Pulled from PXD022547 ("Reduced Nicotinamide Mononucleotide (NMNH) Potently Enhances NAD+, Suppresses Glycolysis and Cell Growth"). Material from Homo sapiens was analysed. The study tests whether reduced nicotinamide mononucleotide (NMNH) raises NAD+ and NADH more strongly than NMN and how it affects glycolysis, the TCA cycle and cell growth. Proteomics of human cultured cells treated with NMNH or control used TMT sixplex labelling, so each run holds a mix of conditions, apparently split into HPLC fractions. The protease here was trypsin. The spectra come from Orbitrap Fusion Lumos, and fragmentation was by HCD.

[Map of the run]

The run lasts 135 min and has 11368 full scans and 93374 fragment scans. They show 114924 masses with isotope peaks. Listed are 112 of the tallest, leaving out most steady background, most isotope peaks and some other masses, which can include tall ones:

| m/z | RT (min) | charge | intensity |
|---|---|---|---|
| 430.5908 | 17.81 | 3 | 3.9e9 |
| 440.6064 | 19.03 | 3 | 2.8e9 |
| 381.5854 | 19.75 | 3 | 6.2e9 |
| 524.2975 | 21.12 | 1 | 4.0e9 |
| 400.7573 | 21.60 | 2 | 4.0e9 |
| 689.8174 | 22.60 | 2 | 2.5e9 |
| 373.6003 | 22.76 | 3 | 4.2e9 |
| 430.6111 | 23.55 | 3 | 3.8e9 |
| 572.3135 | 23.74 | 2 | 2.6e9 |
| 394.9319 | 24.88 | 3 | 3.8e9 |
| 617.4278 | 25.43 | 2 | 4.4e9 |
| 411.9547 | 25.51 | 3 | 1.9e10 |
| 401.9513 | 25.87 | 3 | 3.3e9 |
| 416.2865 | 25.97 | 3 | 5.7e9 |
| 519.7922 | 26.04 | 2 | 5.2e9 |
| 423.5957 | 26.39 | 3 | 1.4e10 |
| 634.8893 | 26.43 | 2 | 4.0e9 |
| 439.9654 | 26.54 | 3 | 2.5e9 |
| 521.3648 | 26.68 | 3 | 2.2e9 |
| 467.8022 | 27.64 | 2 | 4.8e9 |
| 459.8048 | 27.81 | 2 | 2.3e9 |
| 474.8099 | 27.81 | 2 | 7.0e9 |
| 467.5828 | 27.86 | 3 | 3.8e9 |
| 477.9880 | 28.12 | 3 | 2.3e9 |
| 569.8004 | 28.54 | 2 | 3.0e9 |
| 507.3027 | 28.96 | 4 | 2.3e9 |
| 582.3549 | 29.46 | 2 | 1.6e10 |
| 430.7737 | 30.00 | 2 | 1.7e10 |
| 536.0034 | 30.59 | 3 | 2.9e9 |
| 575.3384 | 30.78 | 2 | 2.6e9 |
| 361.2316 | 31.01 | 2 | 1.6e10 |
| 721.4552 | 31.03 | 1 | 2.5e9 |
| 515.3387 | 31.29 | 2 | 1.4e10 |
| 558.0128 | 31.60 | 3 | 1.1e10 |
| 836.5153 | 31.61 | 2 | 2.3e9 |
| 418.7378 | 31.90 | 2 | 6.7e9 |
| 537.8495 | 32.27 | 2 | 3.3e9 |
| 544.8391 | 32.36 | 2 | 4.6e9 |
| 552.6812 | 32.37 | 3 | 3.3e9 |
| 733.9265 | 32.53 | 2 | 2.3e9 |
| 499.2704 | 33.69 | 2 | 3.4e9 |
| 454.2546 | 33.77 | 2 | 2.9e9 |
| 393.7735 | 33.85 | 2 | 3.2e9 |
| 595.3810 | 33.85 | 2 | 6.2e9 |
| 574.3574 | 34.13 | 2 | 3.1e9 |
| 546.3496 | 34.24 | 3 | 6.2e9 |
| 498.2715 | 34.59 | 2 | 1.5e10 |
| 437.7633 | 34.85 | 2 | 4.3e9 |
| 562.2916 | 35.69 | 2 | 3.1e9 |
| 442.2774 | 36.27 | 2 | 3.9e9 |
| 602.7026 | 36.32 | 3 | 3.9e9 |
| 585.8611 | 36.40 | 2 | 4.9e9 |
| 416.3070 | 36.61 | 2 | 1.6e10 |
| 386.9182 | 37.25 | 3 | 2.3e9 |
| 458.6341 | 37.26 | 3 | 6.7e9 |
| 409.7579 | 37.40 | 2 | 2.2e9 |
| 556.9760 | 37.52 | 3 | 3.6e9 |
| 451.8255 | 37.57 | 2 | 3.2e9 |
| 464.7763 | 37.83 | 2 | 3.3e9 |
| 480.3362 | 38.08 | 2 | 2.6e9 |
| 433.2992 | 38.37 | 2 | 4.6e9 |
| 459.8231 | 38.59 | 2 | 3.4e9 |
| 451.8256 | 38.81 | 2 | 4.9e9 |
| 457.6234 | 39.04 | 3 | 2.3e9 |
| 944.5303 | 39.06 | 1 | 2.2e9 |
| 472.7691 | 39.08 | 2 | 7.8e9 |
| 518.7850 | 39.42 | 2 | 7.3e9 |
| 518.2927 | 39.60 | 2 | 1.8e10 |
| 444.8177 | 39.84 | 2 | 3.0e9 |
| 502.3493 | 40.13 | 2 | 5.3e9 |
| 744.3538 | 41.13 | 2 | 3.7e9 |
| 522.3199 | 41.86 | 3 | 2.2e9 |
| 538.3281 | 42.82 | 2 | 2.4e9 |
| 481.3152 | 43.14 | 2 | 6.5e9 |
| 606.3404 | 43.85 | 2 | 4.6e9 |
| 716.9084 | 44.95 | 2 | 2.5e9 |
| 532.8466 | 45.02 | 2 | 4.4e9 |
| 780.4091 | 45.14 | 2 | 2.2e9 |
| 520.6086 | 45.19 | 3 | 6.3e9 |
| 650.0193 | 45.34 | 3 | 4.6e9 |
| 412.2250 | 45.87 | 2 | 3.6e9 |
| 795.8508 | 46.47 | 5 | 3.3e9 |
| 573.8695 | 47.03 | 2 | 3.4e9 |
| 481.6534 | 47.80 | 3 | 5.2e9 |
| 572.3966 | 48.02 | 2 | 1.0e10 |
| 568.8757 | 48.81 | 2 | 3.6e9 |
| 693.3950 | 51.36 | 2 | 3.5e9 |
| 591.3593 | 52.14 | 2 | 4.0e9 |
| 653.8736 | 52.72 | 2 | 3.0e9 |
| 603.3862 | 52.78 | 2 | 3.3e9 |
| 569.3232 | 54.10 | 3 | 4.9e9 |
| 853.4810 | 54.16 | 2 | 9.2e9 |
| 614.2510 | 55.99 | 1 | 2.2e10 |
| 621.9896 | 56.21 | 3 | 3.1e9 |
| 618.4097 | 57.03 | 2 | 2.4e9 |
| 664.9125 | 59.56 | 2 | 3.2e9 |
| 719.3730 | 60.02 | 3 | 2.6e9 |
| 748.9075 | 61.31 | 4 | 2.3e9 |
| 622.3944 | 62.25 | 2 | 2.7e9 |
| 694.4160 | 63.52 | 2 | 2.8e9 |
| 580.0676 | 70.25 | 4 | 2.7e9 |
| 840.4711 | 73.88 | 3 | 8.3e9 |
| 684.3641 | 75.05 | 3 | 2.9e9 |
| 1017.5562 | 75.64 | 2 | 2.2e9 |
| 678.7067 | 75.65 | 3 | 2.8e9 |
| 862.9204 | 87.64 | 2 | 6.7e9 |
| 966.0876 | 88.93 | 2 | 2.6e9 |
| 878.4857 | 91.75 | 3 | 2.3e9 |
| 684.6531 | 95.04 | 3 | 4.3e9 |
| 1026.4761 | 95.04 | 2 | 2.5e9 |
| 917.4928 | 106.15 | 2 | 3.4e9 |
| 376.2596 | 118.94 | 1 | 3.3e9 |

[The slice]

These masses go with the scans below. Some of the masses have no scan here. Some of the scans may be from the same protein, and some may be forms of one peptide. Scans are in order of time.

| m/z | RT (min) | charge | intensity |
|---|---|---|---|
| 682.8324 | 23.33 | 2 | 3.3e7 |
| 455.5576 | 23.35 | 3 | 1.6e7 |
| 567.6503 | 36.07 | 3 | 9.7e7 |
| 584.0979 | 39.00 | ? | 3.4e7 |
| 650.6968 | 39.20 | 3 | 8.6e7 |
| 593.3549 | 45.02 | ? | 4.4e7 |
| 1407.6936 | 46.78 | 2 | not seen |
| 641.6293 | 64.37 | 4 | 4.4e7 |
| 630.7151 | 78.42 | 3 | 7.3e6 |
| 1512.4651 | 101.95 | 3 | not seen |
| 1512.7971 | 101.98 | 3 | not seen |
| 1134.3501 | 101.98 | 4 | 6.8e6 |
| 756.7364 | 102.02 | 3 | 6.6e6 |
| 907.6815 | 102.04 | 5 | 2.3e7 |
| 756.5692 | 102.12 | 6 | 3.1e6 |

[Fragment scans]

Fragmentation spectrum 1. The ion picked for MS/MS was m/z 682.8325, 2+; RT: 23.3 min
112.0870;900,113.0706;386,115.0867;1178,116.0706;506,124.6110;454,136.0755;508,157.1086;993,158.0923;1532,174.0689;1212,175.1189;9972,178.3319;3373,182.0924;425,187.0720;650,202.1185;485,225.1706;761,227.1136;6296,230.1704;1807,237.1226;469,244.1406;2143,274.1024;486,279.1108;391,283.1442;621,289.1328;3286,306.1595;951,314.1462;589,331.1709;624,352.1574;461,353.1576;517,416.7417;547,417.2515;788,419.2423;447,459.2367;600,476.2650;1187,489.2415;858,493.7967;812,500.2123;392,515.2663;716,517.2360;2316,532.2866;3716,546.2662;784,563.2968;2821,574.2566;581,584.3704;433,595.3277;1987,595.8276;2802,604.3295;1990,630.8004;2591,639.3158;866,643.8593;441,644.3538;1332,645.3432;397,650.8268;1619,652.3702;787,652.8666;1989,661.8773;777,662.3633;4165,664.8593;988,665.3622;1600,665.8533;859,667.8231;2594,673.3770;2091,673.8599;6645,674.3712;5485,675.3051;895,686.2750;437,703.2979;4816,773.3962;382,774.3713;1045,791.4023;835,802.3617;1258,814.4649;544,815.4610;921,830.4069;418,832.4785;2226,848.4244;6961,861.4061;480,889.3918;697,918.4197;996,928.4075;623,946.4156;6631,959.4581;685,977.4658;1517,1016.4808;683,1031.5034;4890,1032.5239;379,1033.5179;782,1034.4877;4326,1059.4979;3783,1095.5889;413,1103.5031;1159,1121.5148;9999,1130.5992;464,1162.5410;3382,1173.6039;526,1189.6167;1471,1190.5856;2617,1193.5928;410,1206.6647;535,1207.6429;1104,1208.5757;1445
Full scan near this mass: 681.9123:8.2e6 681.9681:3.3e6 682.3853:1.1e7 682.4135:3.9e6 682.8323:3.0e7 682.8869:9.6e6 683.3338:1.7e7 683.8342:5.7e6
Candidate sequences:
  SRSGEGEVSGLMR - 0.99
Protein: Transcription intermediary factor 1-beta (TRIM28, Q13263)
Peaks accounted for: 112.0870 Imm-R-NH3, 157.1086 y1-H2O+, 158.0923 y1-NH3+, 175.1189 y1+, 187.0720 internal GE, 227.1136 b2-NH3+, 244.1406 b2+, 274.1024 internal SGE, 289.1328 y2-NH3+, 306.1595 y2+, 314.1462 b3-NH3+, 331.1709 b3+, 352.1574 b7++, 419.2423 y3+, 459.2367 y4-NH3+, 476.2650 y4+, 489.2415 y9++, 500.2123 b5-NH3+, 517.2360 b5+, 546.2662 y5-NH3+, 563.2968 y5+, 574.2566 b6+, 630.8004 y12-NH3++, 639.3158 y12++, 644.3538 y6-H2O+, 645.3432 y6-NH3+, 662.3633 y6+, 675.3051 a7+, 686.2750 b7-NH3+, 703.2979 b7+, 773.3962 y7-H2O+, 774.3713 y7-NH3+, 791.4023 y7+, 802.3617 b8+, 830.4069 y8-H2O+, 848.4244 y8+, 861.4061 a9+, 889.3918 b9+, 918.4197 a10+, 928.4075 b10-H2O+, 946.4156 b10+, 959.4581 y9-H2O+, 977.4658 y9+, 1016.4808 y10-H2O+, 1031.5034 a11+, 1034.4877 y10+, 1059.4979 b11+, 1103.5031 y11-H2O+, 1121.5148 y11+

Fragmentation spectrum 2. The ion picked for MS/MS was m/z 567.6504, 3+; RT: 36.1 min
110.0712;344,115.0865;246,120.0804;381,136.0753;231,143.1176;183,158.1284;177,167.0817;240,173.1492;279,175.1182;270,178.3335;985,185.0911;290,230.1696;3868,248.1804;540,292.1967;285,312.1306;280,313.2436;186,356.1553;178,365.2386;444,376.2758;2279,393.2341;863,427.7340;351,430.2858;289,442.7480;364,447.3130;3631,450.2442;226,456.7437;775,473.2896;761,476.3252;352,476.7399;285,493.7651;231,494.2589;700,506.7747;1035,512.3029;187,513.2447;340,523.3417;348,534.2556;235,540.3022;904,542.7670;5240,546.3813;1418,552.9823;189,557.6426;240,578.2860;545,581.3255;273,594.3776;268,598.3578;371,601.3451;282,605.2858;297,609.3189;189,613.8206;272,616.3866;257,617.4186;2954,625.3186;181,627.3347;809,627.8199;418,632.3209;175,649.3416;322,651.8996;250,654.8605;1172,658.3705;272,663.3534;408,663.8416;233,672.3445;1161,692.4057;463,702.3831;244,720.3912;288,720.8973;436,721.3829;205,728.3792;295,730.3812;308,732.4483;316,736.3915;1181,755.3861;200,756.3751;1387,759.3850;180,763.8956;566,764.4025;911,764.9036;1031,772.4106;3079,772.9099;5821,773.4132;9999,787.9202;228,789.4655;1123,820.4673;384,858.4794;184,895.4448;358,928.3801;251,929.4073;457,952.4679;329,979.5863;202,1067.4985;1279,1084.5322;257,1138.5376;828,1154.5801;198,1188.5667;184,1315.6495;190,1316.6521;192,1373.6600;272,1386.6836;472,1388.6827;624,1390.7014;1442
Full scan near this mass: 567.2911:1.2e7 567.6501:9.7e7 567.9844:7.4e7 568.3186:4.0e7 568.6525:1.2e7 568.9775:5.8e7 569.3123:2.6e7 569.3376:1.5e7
Candidate sequences:
  [TMT6plex]-YFSERGDAVAK[TMT6plex] - 0.99
Protein: Proteasome activator complex subunit 2 (PSME2, Q9UL46)
Peaks accounted for: 120.0804 Imm-F, 136.0753 Imm-Y, 230.1696 tag ion, 365.2386 a1+, 376.2758 y1+, 393.2341 b1+, 430.2858 y2-NH3+, 447.3130 y2+, 456.7437 b5++, 473.2896 y7++, 476.7399 b6-NH3++, 512.3029 a2+, 534.2556 b7-NH3++, 540.3022 b2+, 542.7670 b7++, 546.3813 y3+, 578.2860 b8++, 581.3255 y9++, 609.3189 b3-H2O+, 617.4186 y4+, 627.3347 b3+, 627.8199 b9++, 654.8605 y10++, 728.3792 a4+, 732.4483 y5+, 756.3751 b4+, 789.4655 y6+, 895.4448 b5-NH3+, 952.4679 b6-NH3+, 1067.4985 b7-NH3+, 1084.5322 b7+, 1138.5376 b8-NH3+

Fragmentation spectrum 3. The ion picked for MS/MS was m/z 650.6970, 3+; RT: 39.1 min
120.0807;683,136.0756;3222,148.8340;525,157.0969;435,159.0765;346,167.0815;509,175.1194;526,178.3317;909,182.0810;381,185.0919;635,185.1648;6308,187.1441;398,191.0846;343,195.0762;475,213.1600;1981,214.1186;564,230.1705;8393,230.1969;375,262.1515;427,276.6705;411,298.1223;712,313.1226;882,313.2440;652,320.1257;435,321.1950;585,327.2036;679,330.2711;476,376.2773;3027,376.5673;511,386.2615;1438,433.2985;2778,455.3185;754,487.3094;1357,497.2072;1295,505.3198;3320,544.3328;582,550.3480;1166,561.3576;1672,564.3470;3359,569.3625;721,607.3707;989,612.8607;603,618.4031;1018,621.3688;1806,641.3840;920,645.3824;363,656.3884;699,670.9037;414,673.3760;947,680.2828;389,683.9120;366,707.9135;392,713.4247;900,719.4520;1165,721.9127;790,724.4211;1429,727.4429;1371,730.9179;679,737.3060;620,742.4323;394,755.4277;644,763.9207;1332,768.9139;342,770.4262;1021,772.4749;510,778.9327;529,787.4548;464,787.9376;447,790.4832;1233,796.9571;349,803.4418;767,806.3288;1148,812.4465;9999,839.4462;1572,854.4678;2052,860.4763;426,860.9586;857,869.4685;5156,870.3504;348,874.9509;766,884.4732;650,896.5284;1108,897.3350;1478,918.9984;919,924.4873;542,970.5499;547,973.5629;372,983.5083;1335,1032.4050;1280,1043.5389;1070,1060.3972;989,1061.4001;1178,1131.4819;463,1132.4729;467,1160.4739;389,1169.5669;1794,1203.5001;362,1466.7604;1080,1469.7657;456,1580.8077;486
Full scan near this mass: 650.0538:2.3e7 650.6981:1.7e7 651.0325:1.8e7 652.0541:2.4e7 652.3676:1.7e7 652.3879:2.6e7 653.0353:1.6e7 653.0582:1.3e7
Candidate sequences:
  IVNPK[TMT6plex]GEEK[TMT6plex]PSMY - 0.99
Protein: Proteasome activator complex subunit 2 (PSME2, Q9UL46)
Peaks accounted for: 136.0756 Imm-Y, 182.0810 y1+, 185.1648 a2+, 213.1600 b2+, 230.1705 tag ion, 313.1226 y2+, 327.2036 b3+, 497.2072 y4+, 544.3328 internal K[TMT6plex]GE, 569.3625 internal NPK[TMT6plex], 641.3840 internal PK[TMT6plex]GE, 673.3760 internal K[TMT6plex]GEE, 727.4429 b9++, 763.9207 y9++, 770.4262 internal PK[TMT6plex]GEE, 803.4418 y10-H2O++, 812.4465 y10++, 854.4678 y5+, 860.9586 y11-NH3++, 869.4685 y11++, 918.9984 y12++, 983.5083 y6+, 1169.5669 y8+

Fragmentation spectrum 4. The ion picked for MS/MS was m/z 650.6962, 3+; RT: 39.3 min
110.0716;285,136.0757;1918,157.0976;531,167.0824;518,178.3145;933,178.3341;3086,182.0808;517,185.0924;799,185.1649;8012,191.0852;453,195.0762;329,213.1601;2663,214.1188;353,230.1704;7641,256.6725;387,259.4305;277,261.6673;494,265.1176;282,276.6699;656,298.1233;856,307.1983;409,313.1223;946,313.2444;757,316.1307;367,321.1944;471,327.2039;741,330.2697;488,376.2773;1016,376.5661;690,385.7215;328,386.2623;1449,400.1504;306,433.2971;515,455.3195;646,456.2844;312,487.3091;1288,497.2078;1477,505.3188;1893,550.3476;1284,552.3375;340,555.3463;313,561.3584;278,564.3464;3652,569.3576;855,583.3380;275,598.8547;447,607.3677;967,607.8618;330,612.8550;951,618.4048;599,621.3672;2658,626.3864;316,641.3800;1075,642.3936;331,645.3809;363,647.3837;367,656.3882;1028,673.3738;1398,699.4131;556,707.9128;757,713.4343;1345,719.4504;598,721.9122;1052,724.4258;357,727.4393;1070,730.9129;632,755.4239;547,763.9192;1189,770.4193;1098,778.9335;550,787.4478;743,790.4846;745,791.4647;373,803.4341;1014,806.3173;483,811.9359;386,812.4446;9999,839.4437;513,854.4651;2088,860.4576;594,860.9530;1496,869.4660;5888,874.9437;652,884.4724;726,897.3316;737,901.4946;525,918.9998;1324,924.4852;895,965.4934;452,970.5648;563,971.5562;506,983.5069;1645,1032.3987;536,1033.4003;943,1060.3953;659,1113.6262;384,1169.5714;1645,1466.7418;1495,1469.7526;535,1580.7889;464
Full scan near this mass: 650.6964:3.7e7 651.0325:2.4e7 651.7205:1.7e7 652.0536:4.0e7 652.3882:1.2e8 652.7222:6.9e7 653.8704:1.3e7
Same precursor as scan 3 and at about the same time. Recurring here: that scan's y4+, y5+, y6+, y8+, y9++, y10++, y11++ and y12++.
Candidate sequences:
  IVNPK[TMT6plex]GEEK[TMT6plex]PSMY - 0.99
Protein: Proteasome activator complex subunit 2 (PSME2, Q9UL46)
Peaks accounted for: 136.0757 Imm-Y, 157.0976 internal PS-CO, 167.0824 internal PS-H2O, 182.0808 y1+, 185.0924 internal PS, 185.1649 a2+, 213.1601 b2+, 214.1188 internal VN, 230.1704 tag ion, 298.1233 internal PSM-H2O, 313.1223 y2+, 316.1307 internal PSM, 327.2039 b3+, 400.1504 y3+, 455.3195 internal PK[TMT6plex], 487.3091 internal EK[TMT6plex], 497.2078 y4+, 569.3576 internal NPK[TMT6plex], 626.3864 internal NPK[TMT6plex]G, 641.3800 internal PK[TMT6plex]GE, 673.3738 internal K[TMT6plex]GEE, 727.4393 b9++, 763.9192 y9++, 770.4193 internal PK[TMT6plex]GEE, 803.4341 y10-H2O++, 812.4446 y10++, 854.4651 y5+, 860.4576 y11-H2O++, 860.9530 y11-NH3++, 869.4660 y11++, 918.9998 y12++, 965.4934 y6-H2O+, 983.5069 y6+, 1169.5714 y8+

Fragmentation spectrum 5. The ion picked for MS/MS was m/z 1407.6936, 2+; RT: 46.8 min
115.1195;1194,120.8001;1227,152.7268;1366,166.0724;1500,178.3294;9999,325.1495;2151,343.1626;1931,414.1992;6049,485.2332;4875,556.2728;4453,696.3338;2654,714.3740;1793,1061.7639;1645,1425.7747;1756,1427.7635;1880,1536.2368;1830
Candidate sequences:
  [Acetyl]-AASAAAASAAAASAASGSPGPGEGSAGGEK[TMT6plex]R - 0.60
Protein: Transcription intermediary factor 1-beta (TRIM28, Q13263), if the peptide is right
Peaks accounted for: 325.1495 b4-H2O+, 343.1626 b4+, 414.1992 b5+, 485.2332 b6+, 556.2728 b7+, 696.3338 b9-H2O+, 1427.7635 y13+

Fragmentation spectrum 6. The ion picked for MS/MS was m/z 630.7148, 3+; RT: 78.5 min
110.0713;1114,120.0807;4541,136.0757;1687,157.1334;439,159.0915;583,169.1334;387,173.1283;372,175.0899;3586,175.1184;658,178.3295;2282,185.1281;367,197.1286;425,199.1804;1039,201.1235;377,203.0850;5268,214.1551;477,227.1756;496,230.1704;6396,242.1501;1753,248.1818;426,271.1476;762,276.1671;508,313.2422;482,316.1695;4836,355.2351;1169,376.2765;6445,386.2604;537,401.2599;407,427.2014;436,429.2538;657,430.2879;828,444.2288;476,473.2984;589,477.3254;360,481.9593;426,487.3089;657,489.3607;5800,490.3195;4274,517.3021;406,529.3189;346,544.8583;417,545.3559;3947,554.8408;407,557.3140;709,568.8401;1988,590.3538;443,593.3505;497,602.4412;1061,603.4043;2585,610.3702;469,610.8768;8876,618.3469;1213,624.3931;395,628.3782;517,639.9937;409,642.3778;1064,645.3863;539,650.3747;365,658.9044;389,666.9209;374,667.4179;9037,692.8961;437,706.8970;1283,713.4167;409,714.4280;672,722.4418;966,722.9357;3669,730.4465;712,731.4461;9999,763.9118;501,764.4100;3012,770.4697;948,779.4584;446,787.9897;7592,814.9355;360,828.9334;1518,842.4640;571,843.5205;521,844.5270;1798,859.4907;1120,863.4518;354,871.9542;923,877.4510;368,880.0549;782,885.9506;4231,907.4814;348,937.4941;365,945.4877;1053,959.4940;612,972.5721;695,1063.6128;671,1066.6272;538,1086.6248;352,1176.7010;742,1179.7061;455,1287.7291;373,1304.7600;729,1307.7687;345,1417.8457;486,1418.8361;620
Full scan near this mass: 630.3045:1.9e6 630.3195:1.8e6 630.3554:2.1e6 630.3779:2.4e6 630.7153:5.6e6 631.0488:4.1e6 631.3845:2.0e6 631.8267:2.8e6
Candidate sequences:
  MAILQIMK[TMT6plex]ELNK[TMT6plex] - 0.99
Protein: Transcription intermediary factor 1-beta (TRIM28, Q13263)
Peaks accounted for: 157.1334 internal AI-CO, 175.0899 a2+, 185.1281 internal AI, 199.1804 internal IL-CO, 203.0850 b2+, 214.1551 internal LQ-CO, 227.1756 internal IL, 230.1704 tag ion, 242.1501 internal LQ, 316.1695 b3+, 355.2351 internal ILQ, 376.2765 y1+, 401.2599 a4+, 429.2538 b4+, 487.3089 internal K[TMT6plex]E, 490.3195 y2+, 529.3189 a5+, 545.3559 y5++, 557.3140 b5+, 603.4043 y3+, 610.8768 y6++, 618.3469 internal MK[TMT6plex]E, 658.9044 y7-NH3++, 667.4179 y7++, 722.4418 y8-H2O++, 722.9357 y8-NH3++, 730.4465 internal QIMK[TMT6plex], 731.4461 y8++, 787.9897 y9++, 844.5270 y10++, 880.0549 y11++, 1287.7291 b9+

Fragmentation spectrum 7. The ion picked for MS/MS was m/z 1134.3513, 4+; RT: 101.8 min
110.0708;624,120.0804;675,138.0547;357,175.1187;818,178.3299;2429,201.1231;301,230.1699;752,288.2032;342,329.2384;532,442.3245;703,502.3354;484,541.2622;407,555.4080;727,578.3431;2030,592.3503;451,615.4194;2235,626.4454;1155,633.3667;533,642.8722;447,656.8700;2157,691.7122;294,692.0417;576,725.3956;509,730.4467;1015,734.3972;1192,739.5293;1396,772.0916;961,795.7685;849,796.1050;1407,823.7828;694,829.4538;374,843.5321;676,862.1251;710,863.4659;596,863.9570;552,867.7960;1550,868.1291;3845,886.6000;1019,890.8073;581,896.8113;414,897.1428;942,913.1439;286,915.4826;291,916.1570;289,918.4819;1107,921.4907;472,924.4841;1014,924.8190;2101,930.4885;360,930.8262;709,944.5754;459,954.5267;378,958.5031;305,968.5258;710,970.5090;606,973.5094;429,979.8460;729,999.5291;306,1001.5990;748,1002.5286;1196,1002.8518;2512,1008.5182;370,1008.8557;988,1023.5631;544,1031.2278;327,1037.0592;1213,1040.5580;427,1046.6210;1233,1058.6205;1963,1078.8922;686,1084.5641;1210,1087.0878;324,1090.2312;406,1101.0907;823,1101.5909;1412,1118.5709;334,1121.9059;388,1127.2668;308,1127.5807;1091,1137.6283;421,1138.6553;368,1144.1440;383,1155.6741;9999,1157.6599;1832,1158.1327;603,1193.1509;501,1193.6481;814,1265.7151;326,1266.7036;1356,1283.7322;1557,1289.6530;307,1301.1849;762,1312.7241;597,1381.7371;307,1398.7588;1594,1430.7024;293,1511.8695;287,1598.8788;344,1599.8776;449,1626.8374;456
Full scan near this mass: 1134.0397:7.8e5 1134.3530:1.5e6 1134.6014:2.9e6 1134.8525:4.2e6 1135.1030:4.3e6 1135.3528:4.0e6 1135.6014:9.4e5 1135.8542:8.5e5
Candidate sequences:
  [TMT6plex]-VLLALFC[Carbamidomethyl]HEPC[Carbamidomethyl]RPLHQLATDSTFSLDQPGGTLDLTLIR - 0.99
Protein: Transcription intermediary factor 1-beta (TRIM28, Q13263)
Peaks accounted for: 110.0708 Imm-H, 120.0804 Imm-F, 175.1187 y1+, 201.1231 internal SL, 230.1699 tag ion, 288.2032 y2+, 329.2384 b1+, 442.3245 b2+, 502.3354 y4+, 541.2622 internal PGGTLD, 555.4080 b3+, 578.3431 y11++, 592.3503 b8++, 615.4194 y5+, 626.4454 b4+, 633.3667 y12-H2O++, 656.8700 b9++, 691.7122 b15+++, 692.0417 b15+++ iso1, 730.4467 y6+, 734.3972 b16+++, 739.5293 b5+, 772.0916 b17+++, 795.7685 b18+++, 796.1050 b18+++ iso1, 829.4538 b19+++, 843.5321 y7+, 863.4659 b12++, 867.7960 b20+++, 868.1291 b20+++ iso1, 886.6000 b6+, 896.8113 b21+++, 897.1428 b21+++ iso1, 915.4826 y17-NH3++, 930.4885 b22+++, 930.8262 b22+++ iso1, 944.5754 y8+, 958.5031 y18-H2O++, 968.5258 b14++, 1001.5990 y9+, 1008.5182 b24+++, 1008.8557 b24+++ iso1, 1037.0592 b15++, 1046.6210 b7+, 1058.6205 y10+, 1084.5641 b26+++, 1101.0907 b16++, 1101.5909 b16++ iso1, 1138.6553 y11-NH3+, 1155.6741 y11+, 1193.1509 b18++, 1193.6481 b18++ iso1, 1265.7151 y12-H2O+, 1266.7036 y12-NH3+, 1283.7322 y12+, 1301.1849 b20++, 1312.7241 b9+, 1381.7371 y13-NH3+, 1398.7588 y13+, 1598.8788 y15+, 1599.8776 y15+ iso1

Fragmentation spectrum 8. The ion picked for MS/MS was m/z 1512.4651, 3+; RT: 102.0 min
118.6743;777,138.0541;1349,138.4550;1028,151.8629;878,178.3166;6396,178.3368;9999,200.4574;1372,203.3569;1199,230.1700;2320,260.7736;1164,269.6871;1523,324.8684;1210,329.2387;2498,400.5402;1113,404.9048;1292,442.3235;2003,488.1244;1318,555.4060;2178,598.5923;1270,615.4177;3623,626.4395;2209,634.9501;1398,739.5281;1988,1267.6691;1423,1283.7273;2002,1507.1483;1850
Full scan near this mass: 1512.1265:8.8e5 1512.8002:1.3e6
Candidate sequences:
  [TMT6plex]-VLLALFC[Carbamidomethyl]HEPC[Carbamidomethyl]RPLHQLATDSTFSLDQPGGTLDLTLIR via the M+1 peak - 0.60
Protein: Transcription intermediary factor 1-beta (TRIM28, Q13263), if the peptide is right
Peaks accounted for: 230.1700 tag ion, 329.2387 b1+, 442.3235 b2+, 555.4060 b3+, 615.4177 y5+, 626.4395 b4+, 739.5281 b5+, 1283.7273 y12+

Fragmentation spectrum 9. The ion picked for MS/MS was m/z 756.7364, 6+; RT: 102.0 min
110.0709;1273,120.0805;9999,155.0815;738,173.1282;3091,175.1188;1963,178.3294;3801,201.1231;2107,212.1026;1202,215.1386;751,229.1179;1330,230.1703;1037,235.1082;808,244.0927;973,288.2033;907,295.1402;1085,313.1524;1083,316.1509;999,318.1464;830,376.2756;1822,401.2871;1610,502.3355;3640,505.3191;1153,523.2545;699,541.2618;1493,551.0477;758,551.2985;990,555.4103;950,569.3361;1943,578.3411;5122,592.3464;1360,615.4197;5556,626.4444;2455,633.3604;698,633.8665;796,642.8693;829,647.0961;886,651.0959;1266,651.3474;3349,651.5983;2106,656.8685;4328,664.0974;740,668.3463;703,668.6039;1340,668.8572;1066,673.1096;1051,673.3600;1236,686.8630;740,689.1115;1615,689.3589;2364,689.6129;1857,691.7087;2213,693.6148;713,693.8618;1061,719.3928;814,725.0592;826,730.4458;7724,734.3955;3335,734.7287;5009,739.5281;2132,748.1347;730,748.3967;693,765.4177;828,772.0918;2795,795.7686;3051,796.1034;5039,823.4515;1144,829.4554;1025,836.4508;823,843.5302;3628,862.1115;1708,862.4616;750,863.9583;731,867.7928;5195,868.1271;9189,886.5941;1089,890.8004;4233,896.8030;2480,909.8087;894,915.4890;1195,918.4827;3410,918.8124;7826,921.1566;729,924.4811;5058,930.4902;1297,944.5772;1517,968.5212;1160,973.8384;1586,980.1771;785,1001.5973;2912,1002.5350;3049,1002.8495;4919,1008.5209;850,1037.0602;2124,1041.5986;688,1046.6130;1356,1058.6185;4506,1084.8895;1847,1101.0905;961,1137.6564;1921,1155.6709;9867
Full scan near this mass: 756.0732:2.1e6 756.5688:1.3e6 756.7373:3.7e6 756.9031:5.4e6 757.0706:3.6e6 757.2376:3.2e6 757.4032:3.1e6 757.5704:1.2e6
Candidate sequences:
  [TMT6plex]-VLLALFC[Carbamidomethyl]HEPC[Carbamidomethyl]RPLHQLATDSTFSLDQPGGTLDLTLIR via the M+1 peak - 0.99
Protein: Transcription intermediary factor 1-beta (TRIM28, Q13263)
Peaks accounted for: 110.0709 Imm-H, 120.0805 Imm-F, 155.0815 internal PG, 173.1282 internal SL-CO, 175.1188 y1+, 201.1231 internal SL, 212.1026 internal PGG, 215.1386 internal TL, 229.1179 internal LD, 230.1703 tag ion, 235.1082 internal FS, 244.0927 internal DQ, 288.2033 y2+, 313.1524 internal PGGT, 316.1509 internal SLD, 401.2871 y3+, 502.3355 y4+, 541.2618 internal PGGTLD, 555.4103 b3+, 569.3361 y11-H2O++, 578.3411 y11++, 592.3464 b8++, 615.4197 y5+, 626.4444 b4+, 633.3604 y12-H2O++, 633.8665 y12-H2O++ iso1, 656.8685 b9++, 691.7087 b15+++, 730.4458 y6+, 734.3955 b16+++, 734.7287 b16+++ iso1, 739.5281 b5+, 772.0918 b17+++, 795.7686 b18+++, 796.1034 b18+++ iso1, 829.4554 b19+++, 843.5302 y7+, 867.7928 b20+++, 868.1271 b20+++ iso1, 886.5941 b6+, 896.8030 b21+++, 915.4890 y17-NH3++, 930.4902 b22+++, 944.5772 y8+, 968.5212 b14++, 1001.5973 y9+, 1008.5209 b24+++, 1037.0602 b15++, 1041.5986 y10-NH3+, 1058.6185 y10+, 1101.0905 b16++, 1137.6564 y11-H2O+, 1155.6709 y11+

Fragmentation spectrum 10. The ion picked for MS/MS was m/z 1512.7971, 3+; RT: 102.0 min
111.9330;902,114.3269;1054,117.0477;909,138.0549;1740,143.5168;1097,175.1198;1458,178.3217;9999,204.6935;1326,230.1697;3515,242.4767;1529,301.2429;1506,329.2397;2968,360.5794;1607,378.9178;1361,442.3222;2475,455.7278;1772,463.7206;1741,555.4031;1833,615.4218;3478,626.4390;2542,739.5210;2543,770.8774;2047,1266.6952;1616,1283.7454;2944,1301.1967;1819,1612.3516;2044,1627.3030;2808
Candidate sequences:
  [TMT6plex]-VLLALFC[Carbamidomethyl]HEPC[Carbamidomethyl]RPLHQLATDSTFSLDQPGGTLDLTLIR via the M+2 peak - 0.60
Protein: Transcription intermediary factor 1-beta (TRIM28, Q13263), if the peptide is right
Peaks accounted for: 175.1198 y1+, 230.1697 tag ion, 301.2429 a1+, 329.2397 b1+, 442.3222 b2+, 555.4031 b3+, 615.4218 y5+, 626.4390 b4+, 739.5210 b5+, 1266.6952 y12-NH3+, 1283.7454 y12+, 1301.1967 b20++

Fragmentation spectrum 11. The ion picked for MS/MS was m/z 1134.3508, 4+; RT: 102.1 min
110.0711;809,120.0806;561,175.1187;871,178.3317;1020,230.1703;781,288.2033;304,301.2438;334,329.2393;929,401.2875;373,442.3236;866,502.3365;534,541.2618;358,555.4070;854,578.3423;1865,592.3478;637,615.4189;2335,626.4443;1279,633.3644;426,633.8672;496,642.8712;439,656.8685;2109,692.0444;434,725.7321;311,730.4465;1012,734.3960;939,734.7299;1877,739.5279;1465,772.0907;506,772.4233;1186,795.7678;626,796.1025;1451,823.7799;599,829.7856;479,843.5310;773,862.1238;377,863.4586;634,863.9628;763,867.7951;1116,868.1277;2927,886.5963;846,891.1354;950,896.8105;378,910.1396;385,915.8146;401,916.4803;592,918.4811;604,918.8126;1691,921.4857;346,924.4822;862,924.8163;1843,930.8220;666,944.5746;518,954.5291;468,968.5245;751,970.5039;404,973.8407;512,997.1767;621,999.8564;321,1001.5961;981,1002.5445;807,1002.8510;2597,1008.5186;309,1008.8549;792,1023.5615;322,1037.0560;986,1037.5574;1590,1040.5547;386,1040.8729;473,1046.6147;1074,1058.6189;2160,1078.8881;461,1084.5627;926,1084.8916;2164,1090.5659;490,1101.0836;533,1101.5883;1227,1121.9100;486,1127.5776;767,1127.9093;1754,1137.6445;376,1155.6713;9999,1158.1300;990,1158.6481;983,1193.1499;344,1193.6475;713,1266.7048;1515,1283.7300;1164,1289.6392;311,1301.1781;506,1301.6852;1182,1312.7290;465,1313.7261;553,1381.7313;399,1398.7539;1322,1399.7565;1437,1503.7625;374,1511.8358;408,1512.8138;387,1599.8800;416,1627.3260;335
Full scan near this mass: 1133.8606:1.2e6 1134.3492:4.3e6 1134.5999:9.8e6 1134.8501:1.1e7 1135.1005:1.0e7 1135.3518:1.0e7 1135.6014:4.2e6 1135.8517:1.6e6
Same precursor as scan 7 and at about the same time. Shared peaks include scan 7's y7+, y8+, y9+, y10+, y11+, y11++, y12+ and y13+.
Candidate sequences:
  [TMT6plex]-VLLALFC[Carbamidomethyl]HEPC[Carbamidomethyl]RPLHQLATDSTFSLDQPGGTLDLTLIR - 0.99
Protein: Transcription intermediary factor 1-beta (TRIM28, Q13263)
Peaks accounted for: 110.0711 Imm-H, 120.0806 Imm-F, 175.1187 y1+, 230.1703 tag ion, 288.2033 y2+, 301.2438 a1+, 329.2393 b1+, 401.2875 y3+, 442.3236 b2+, 502.3365 y4+, 541.2618 internal PGGTLD, 555.4070 b3+, 578.3423 y11++, 592.3478 b8++, 615.4189 y5+, 626.4443 b4+, 633.3644 y12-H2O++, 633.8672 y12-H2O++ iso1, 656.8685 b9++, 730.4465 y6+, 734.3960 b16+++, 734.7299 b16+++ iso1, 739.5279 b5+, 772.0907 b17+++, 772.4233 b17+++ iso1, 795.7678 b18+++, 796.1025 b18+++ iso1, 843.5310 y7+, 863.4586 b12++, 863.9628 b12++ iso1, 867.7951 b20+++, 868.1277 b20+++ iso1, 886.5963 b6+, 896.8105 b21+++, 944.5746 y8+, 968.5245 b14++, 1001.5961 y9+, 1008.5186 b24+++, 1008.8549 b24+++ iso1, 1037.0560 b15++, 1037.5574 b15++ iso1, 1046.6147 b7+, 1058.6189 y10+, 1084.5627 b26+++, 1084.8916 b26+++ iso1, 1101.0836 b16++, 1101.5883 b16++ iso1, 1155.6713 y11+, 1193.1499 b18++, 1193.6475 b18++ iso1, 1266.7048 y12-NH3+, 1283.7300 y12+, 1301.1781 b20++, 1301.6852 b20++ iso1, 1312.7290 b9+, 1313.7261 b9+ iso1, 1381.7313 y13-NH3+, 1398.7539 y13+, 1399.7565 y13+ iso1, 1503.7625 b24-NH3++, 1511.8358 y14+

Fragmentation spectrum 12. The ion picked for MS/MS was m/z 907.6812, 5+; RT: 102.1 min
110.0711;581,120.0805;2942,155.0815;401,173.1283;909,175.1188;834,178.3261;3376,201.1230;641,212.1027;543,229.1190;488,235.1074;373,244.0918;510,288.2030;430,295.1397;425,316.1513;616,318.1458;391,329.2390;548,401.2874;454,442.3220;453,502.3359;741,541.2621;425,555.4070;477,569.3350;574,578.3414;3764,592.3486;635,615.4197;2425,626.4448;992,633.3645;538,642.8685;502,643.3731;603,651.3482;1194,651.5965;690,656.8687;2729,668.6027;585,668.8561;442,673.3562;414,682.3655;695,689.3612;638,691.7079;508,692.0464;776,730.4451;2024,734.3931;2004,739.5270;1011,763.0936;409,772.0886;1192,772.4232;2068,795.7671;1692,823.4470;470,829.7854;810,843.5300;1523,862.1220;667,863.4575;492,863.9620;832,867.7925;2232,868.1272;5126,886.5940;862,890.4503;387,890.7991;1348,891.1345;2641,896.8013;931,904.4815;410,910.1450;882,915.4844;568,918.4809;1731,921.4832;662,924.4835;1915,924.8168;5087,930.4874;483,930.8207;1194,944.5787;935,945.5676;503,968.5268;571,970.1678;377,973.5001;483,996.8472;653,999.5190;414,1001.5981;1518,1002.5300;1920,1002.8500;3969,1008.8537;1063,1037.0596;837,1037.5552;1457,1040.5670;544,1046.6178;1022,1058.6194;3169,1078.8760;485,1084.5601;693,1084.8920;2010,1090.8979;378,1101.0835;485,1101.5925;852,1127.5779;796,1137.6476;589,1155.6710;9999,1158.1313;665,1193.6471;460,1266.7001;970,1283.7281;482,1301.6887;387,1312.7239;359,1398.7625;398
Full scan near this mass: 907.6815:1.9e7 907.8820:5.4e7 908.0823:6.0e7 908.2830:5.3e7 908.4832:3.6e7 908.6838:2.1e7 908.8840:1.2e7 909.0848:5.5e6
Same neutral mass as scan 11, in a different charge state and at about the same time. Recurring here: scan 11's y7+, y8+, y9+, y10+, y11+, y11++, y12+ and y13+.
Candidate sequences:
  [TMT6plex]-VLLALFC[Carbamidomethyl]HEPC[Carbamidomethyl]RPLHQLATDSTFSLDQPGGTLDLTLIR - 0.99
Protein: Transcription intermediary factor 1-beta (TRIM28, Q13263)
Peaks accounted for: 110.0711 Imm-H, 120.0805 Imm-F, 155.0815 internal PG, 173.1283 internal SL-CO, 175.1188 y1+, 201.1230 internal SL, 212.1027 internal PGG, 229.1190 internal LD, 235.1074 internal FS, 244.0918 internal DQ, 288.2030 y2+, 316.1513 internal SLD, 329.2390 b1+, 401.2874 y3+, 442.3220 b2+, 502.3359 y4+, 541.2621 internal PGGTLD, 555.4070 b3+, 569.3350 y11-H2O++, 578.3414 y11++, 592.3486 b8++, 615.4197 y5+, 626.4448 b4+, 633.3645 y12-H2O++, 656.8687 b9++, 691.7079 b15+++, 692.0464 b15+++ iso1, 730.4451 y6+, 734.3931 b16+++, 739.5270 b5+, 772.0886 b17+++, 772.4232 b17+++ iso1, 795.7671 b18+++, 843.5300 y7+, 863.4575 b12++, 863.9620 b12++ iso1, 867.7925 b20+++, 868.1272 b20+++ iso1, 886.5940 b6+, 896.8013 b21+++, 915.4844 y17-NH3++, 930.4874 b22+++, 930.8207 b22+++ iso1, 944.5787 y8+, 968.5268 b14++, 1001.5981 y9+, 1037.0596 b15++, 1037.5552 b15++ iso1, 1046.6178 b7+, 1058.6194 y10+, 1084.5601 b26+++, 1084.8920 b26+++ iso1, 1101.0835 b16++, 1101.5925 b16++ iso1, 1155.6710 y11+, 1266.7001 y12-NH3+, 1283.7281 y12+, 1312.7239 b9+, 1398.7625 y13+

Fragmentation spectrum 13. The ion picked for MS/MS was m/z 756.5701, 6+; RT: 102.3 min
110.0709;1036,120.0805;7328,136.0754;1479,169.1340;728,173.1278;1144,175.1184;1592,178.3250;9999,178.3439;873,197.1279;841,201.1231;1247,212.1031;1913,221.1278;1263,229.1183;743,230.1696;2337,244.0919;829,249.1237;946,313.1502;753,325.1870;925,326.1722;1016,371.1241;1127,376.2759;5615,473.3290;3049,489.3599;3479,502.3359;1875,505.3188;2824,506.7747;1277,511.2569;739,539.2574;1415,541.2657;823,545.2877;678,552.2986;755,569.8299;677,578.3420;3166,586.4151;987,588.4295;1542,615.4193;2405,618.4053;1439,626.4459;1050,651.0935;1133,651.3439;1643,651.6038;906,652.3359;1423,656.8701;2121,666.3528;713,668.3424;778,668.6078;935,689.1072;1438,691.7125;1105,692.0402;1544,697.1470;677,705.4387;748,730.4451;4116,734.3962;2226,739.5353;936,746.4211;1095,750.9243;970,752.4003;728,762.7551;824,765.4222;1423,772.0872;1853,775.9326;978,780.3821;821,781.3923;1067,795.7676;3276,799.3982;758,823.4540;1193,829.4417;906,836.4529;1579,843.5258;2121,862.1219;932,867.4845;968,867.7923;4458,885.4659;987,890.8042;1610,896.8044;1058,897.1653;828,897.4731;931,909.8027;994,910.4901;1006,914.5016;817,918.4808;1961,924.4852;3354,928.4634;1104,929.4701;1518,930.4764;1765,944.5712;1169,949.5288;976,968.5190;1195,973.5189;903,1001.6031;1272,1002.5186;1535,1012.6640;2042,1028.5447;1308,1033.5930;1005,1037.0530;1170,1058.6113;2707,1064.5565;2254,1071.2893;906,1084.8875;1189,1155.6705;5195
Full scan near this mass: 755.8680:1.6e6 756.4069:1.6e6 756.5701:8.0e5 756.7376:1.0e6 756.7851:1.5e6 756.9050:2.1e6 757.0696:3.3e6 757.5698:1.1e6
The same neutral mass as scan 7, at another charge. Recurring here: that scan's y5+, y6+, y7+, y8+, y9+, y10+, y11+ and y11++.
Candidate sequences:
  [TMT6plex]-VLLALFC[Carbamidomethyl]HEPC[Carbamidomethyl]RPLHQLATDSTFSLDQPGGTLDLTLIR - 0.99
Protein: Transcription intermediary factor 1-beta (TRIM28, Q13263)
Peaks accounted for: 110.0709 Imm-H, 120.0805 Imm-F, 175.1184 y1+, 212.1031 internal PGG, 230.1696 tag ion, 313.1502 internal PGGT, 502.3359 y4+, 541.2657 internal PGGTLD, 569.8299 y11-NH3++, 578.3420 y11++, 615.4193 y5+, 626.4459 b4+, 656.8701 b9++, 691.7125 b15+++, 730.4451 y6+, 734.3962 b16+++, 739.5353 b5+, 772.0872 b17+++, 795.7676 b18+++, 829.4417 b19+++, 843.5258 y7+, 867.7923 b20+++, 896.8044 b21+++, 930.4764 b22+++, 944.5712 y8+, 968.5190 b14++, 1001.6031 y9+, 1028.5447 b15-NH3++, 1037.0530 b15++, 1058.6113 y10+, 1155.6705 y11+

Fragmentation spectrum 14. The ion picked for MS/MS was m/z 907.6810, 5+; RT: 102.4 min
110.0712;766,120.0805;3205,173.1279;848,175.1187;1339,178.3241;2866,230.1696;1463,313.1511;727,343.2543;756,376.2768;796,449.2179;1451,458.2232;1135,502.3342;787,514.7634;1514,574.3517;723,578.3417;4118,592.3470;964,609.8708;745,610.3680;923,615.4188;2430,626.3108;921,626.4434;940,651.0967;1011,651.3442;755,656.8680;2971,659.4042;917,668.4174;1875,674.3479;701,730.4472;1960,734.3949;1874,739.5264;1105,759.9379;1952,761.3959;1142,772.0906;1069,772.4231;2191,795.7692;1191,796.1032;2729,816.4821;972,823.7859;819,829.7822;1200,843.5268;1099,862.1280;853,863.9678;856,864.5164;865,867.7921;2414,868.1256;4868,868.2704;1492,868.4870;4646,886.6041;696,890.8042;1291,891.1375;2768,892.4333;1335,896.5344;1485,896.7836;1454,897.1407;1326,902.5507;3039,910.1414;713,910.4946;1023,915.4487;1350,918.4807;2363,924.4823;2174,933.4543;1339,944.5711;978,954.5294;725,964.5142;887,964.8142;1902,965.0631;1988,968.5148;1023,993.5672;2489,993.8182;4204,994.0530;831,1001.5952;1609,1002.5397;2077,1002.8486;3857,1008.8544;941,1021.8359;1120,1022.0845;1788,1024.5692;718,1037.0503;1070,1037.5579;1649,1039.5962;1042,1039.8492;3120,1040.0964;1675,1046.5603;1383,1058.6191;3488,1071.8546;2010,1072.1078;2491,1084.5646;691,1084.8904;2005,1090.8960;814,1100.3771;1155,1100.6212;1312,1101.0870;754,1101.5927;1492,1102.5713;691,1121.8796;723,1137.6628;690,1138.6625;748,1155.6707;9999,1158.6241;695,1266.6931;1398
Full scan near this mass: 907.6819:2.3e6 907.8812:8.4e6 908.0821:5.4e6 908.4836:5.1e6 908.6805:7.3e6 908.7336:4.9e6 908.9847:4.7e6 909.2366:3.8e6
The same precursor as scan 12 and at about the same time. The peaks in common include scan 12's y5+, y6+, y7+, y8+, y9+, y10+, y11+ and y11++.
Candidate sequences:
  [TMT6plex]-VLLALFC[Carbamidomethyl]HEPC[Carbamidomethyl]RPLHQLATDSTFSLDQPGGTLDLTLIR - 0.98
Protein: Transcription intermediary factor 1-beta (TRIM28, Q13263)
Peaks accounted for: 110.0712 Imm-H, 120.0805 Imm-F, 175.1187 y1+, 230.1696 tag ion, 313.1511 internal PGGT, 502.3342 y4+, 578.3417 y11++, 592.3470 b8++, 615.4188 y5+, 626.4434 b4+, 656.8680 b9++, 730.4472 y6+, 734.3949 b16+++, 739.5264 b5+, 772.0906 b17+++, 772.4231 b17+++ iso1, 795.7692 b18+++, 796.1032 b18+++ iso1, 843.5268 y7+, 867.7921 b20+++, 868.1256 b20+++ iso1, 886.6041 b6+, 944.5711 y8+, 1001.5952 y9+, 1037.0503 b15++, 1037.5579 b15++ iso1, 1058.6191 y10+, 1084.5646 b26+++, 1084.8904 b26+++ iso1, 1101.0870 b16++, 1101.5927 b16++ iso1, 1137.6628 y11-H2O+, 1138.6625 y11-H2O+ iso1, 1155.6707 y11+, 1266.6931 y12-NH3+

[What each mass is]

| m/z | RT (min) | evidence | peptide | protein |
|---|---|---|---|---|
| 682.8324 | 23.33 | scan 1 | SRSGEGEVSGLMR | TRIM28 |
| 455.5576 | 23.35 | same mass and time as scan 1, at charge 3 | SRSGEGEVSGLMR | TRIM28 |
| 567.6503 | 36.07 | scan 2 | [TMT6plex]-YFSERGDAVAK[TMT6plex] | PSME2 |
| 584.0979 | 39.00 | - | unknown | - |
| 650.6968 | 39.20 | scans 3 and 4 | IVNPK[TMT6plex]GEEK[TMT6plex]PSMY | PSME2 |
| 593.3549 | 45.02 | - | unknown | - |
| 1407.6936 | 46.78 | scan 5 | [Acetyl]-AASAAAASAAAASAASGSPGPGEGSAGGEK[TMT6plex]R (uncertain) | TRIM28, if the peptide is right |
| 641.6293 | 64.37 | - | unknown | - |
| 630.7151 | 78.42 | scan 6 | MAILQIMK[TMT6plex]ELNK[TMT6plex] | TRIM28 |
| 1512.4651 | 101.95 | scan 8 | [TMT6plex]-VLLALFC[Carbamidomethyl]HEPC[Carbamidomethyl]RPLHQLATDSTFSLDQPGGTLDLTLIR via the M+1 peak (uncertain) | TRIM28, if the peptide is right |
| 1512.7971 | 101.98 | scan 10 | [TMT6plex]-VLLALFC[Carbamidomethyl]HEPC[Carbamidomethyl]RPLHQLATDSTFSLDQPGGTLDLTLIR via the M+2 peak (uncertain) | TRIM28, if the peptide is right |
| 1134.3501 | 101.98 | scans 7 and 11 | [TMT6plex]-VLLALFC[Carbamidomethyl]HEPC[Carbamidomethyl]RPLHQLATDSTFSLDQPGGTLDLTLIR | TRIM28 |
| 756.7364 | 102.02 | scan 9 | [TMT6plex]-VLLALFC[Carbamidomethyl]HEPC[Carbamidomethyl]RPLHQLATDSTFSLDQPGGTLDLTLIR via the M+1 peak | TRIM28 |
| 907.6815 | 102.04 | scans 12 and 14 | [TMT6plex]-VLLALFC[Carbamidomethyl]HEPC[Carbamidomethyl]RPLHQLATDSTFSLDQPGGTLDLTLIR | TRIM28 |
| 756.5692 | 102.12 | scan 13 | [TMT6plex]-VLLALFC[Carbamidomethyl]HEPC[Carbamidomethyl]RPLHQLATDSTFSLDQPGGTLDLTLIR | TRIM28 |

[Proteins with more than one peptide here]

- Scans 1, 6, 7, 9, 11, 12, 13 and 14: 3 peptides of Transcription intermediary factor 1-beta (TRIM28, Q13263). These scans cover residues 297-308, 471-483 and 707-744 of its 835 residues. Scans 5, 8 and 10 may belong here too.
- Scans 2, 3 and 4: 2 peptides of Proteasome activator complex subunit 2 (PSME2, Q9UL46). These scans cover residues 167-177 and 227-239 of its 239 residues.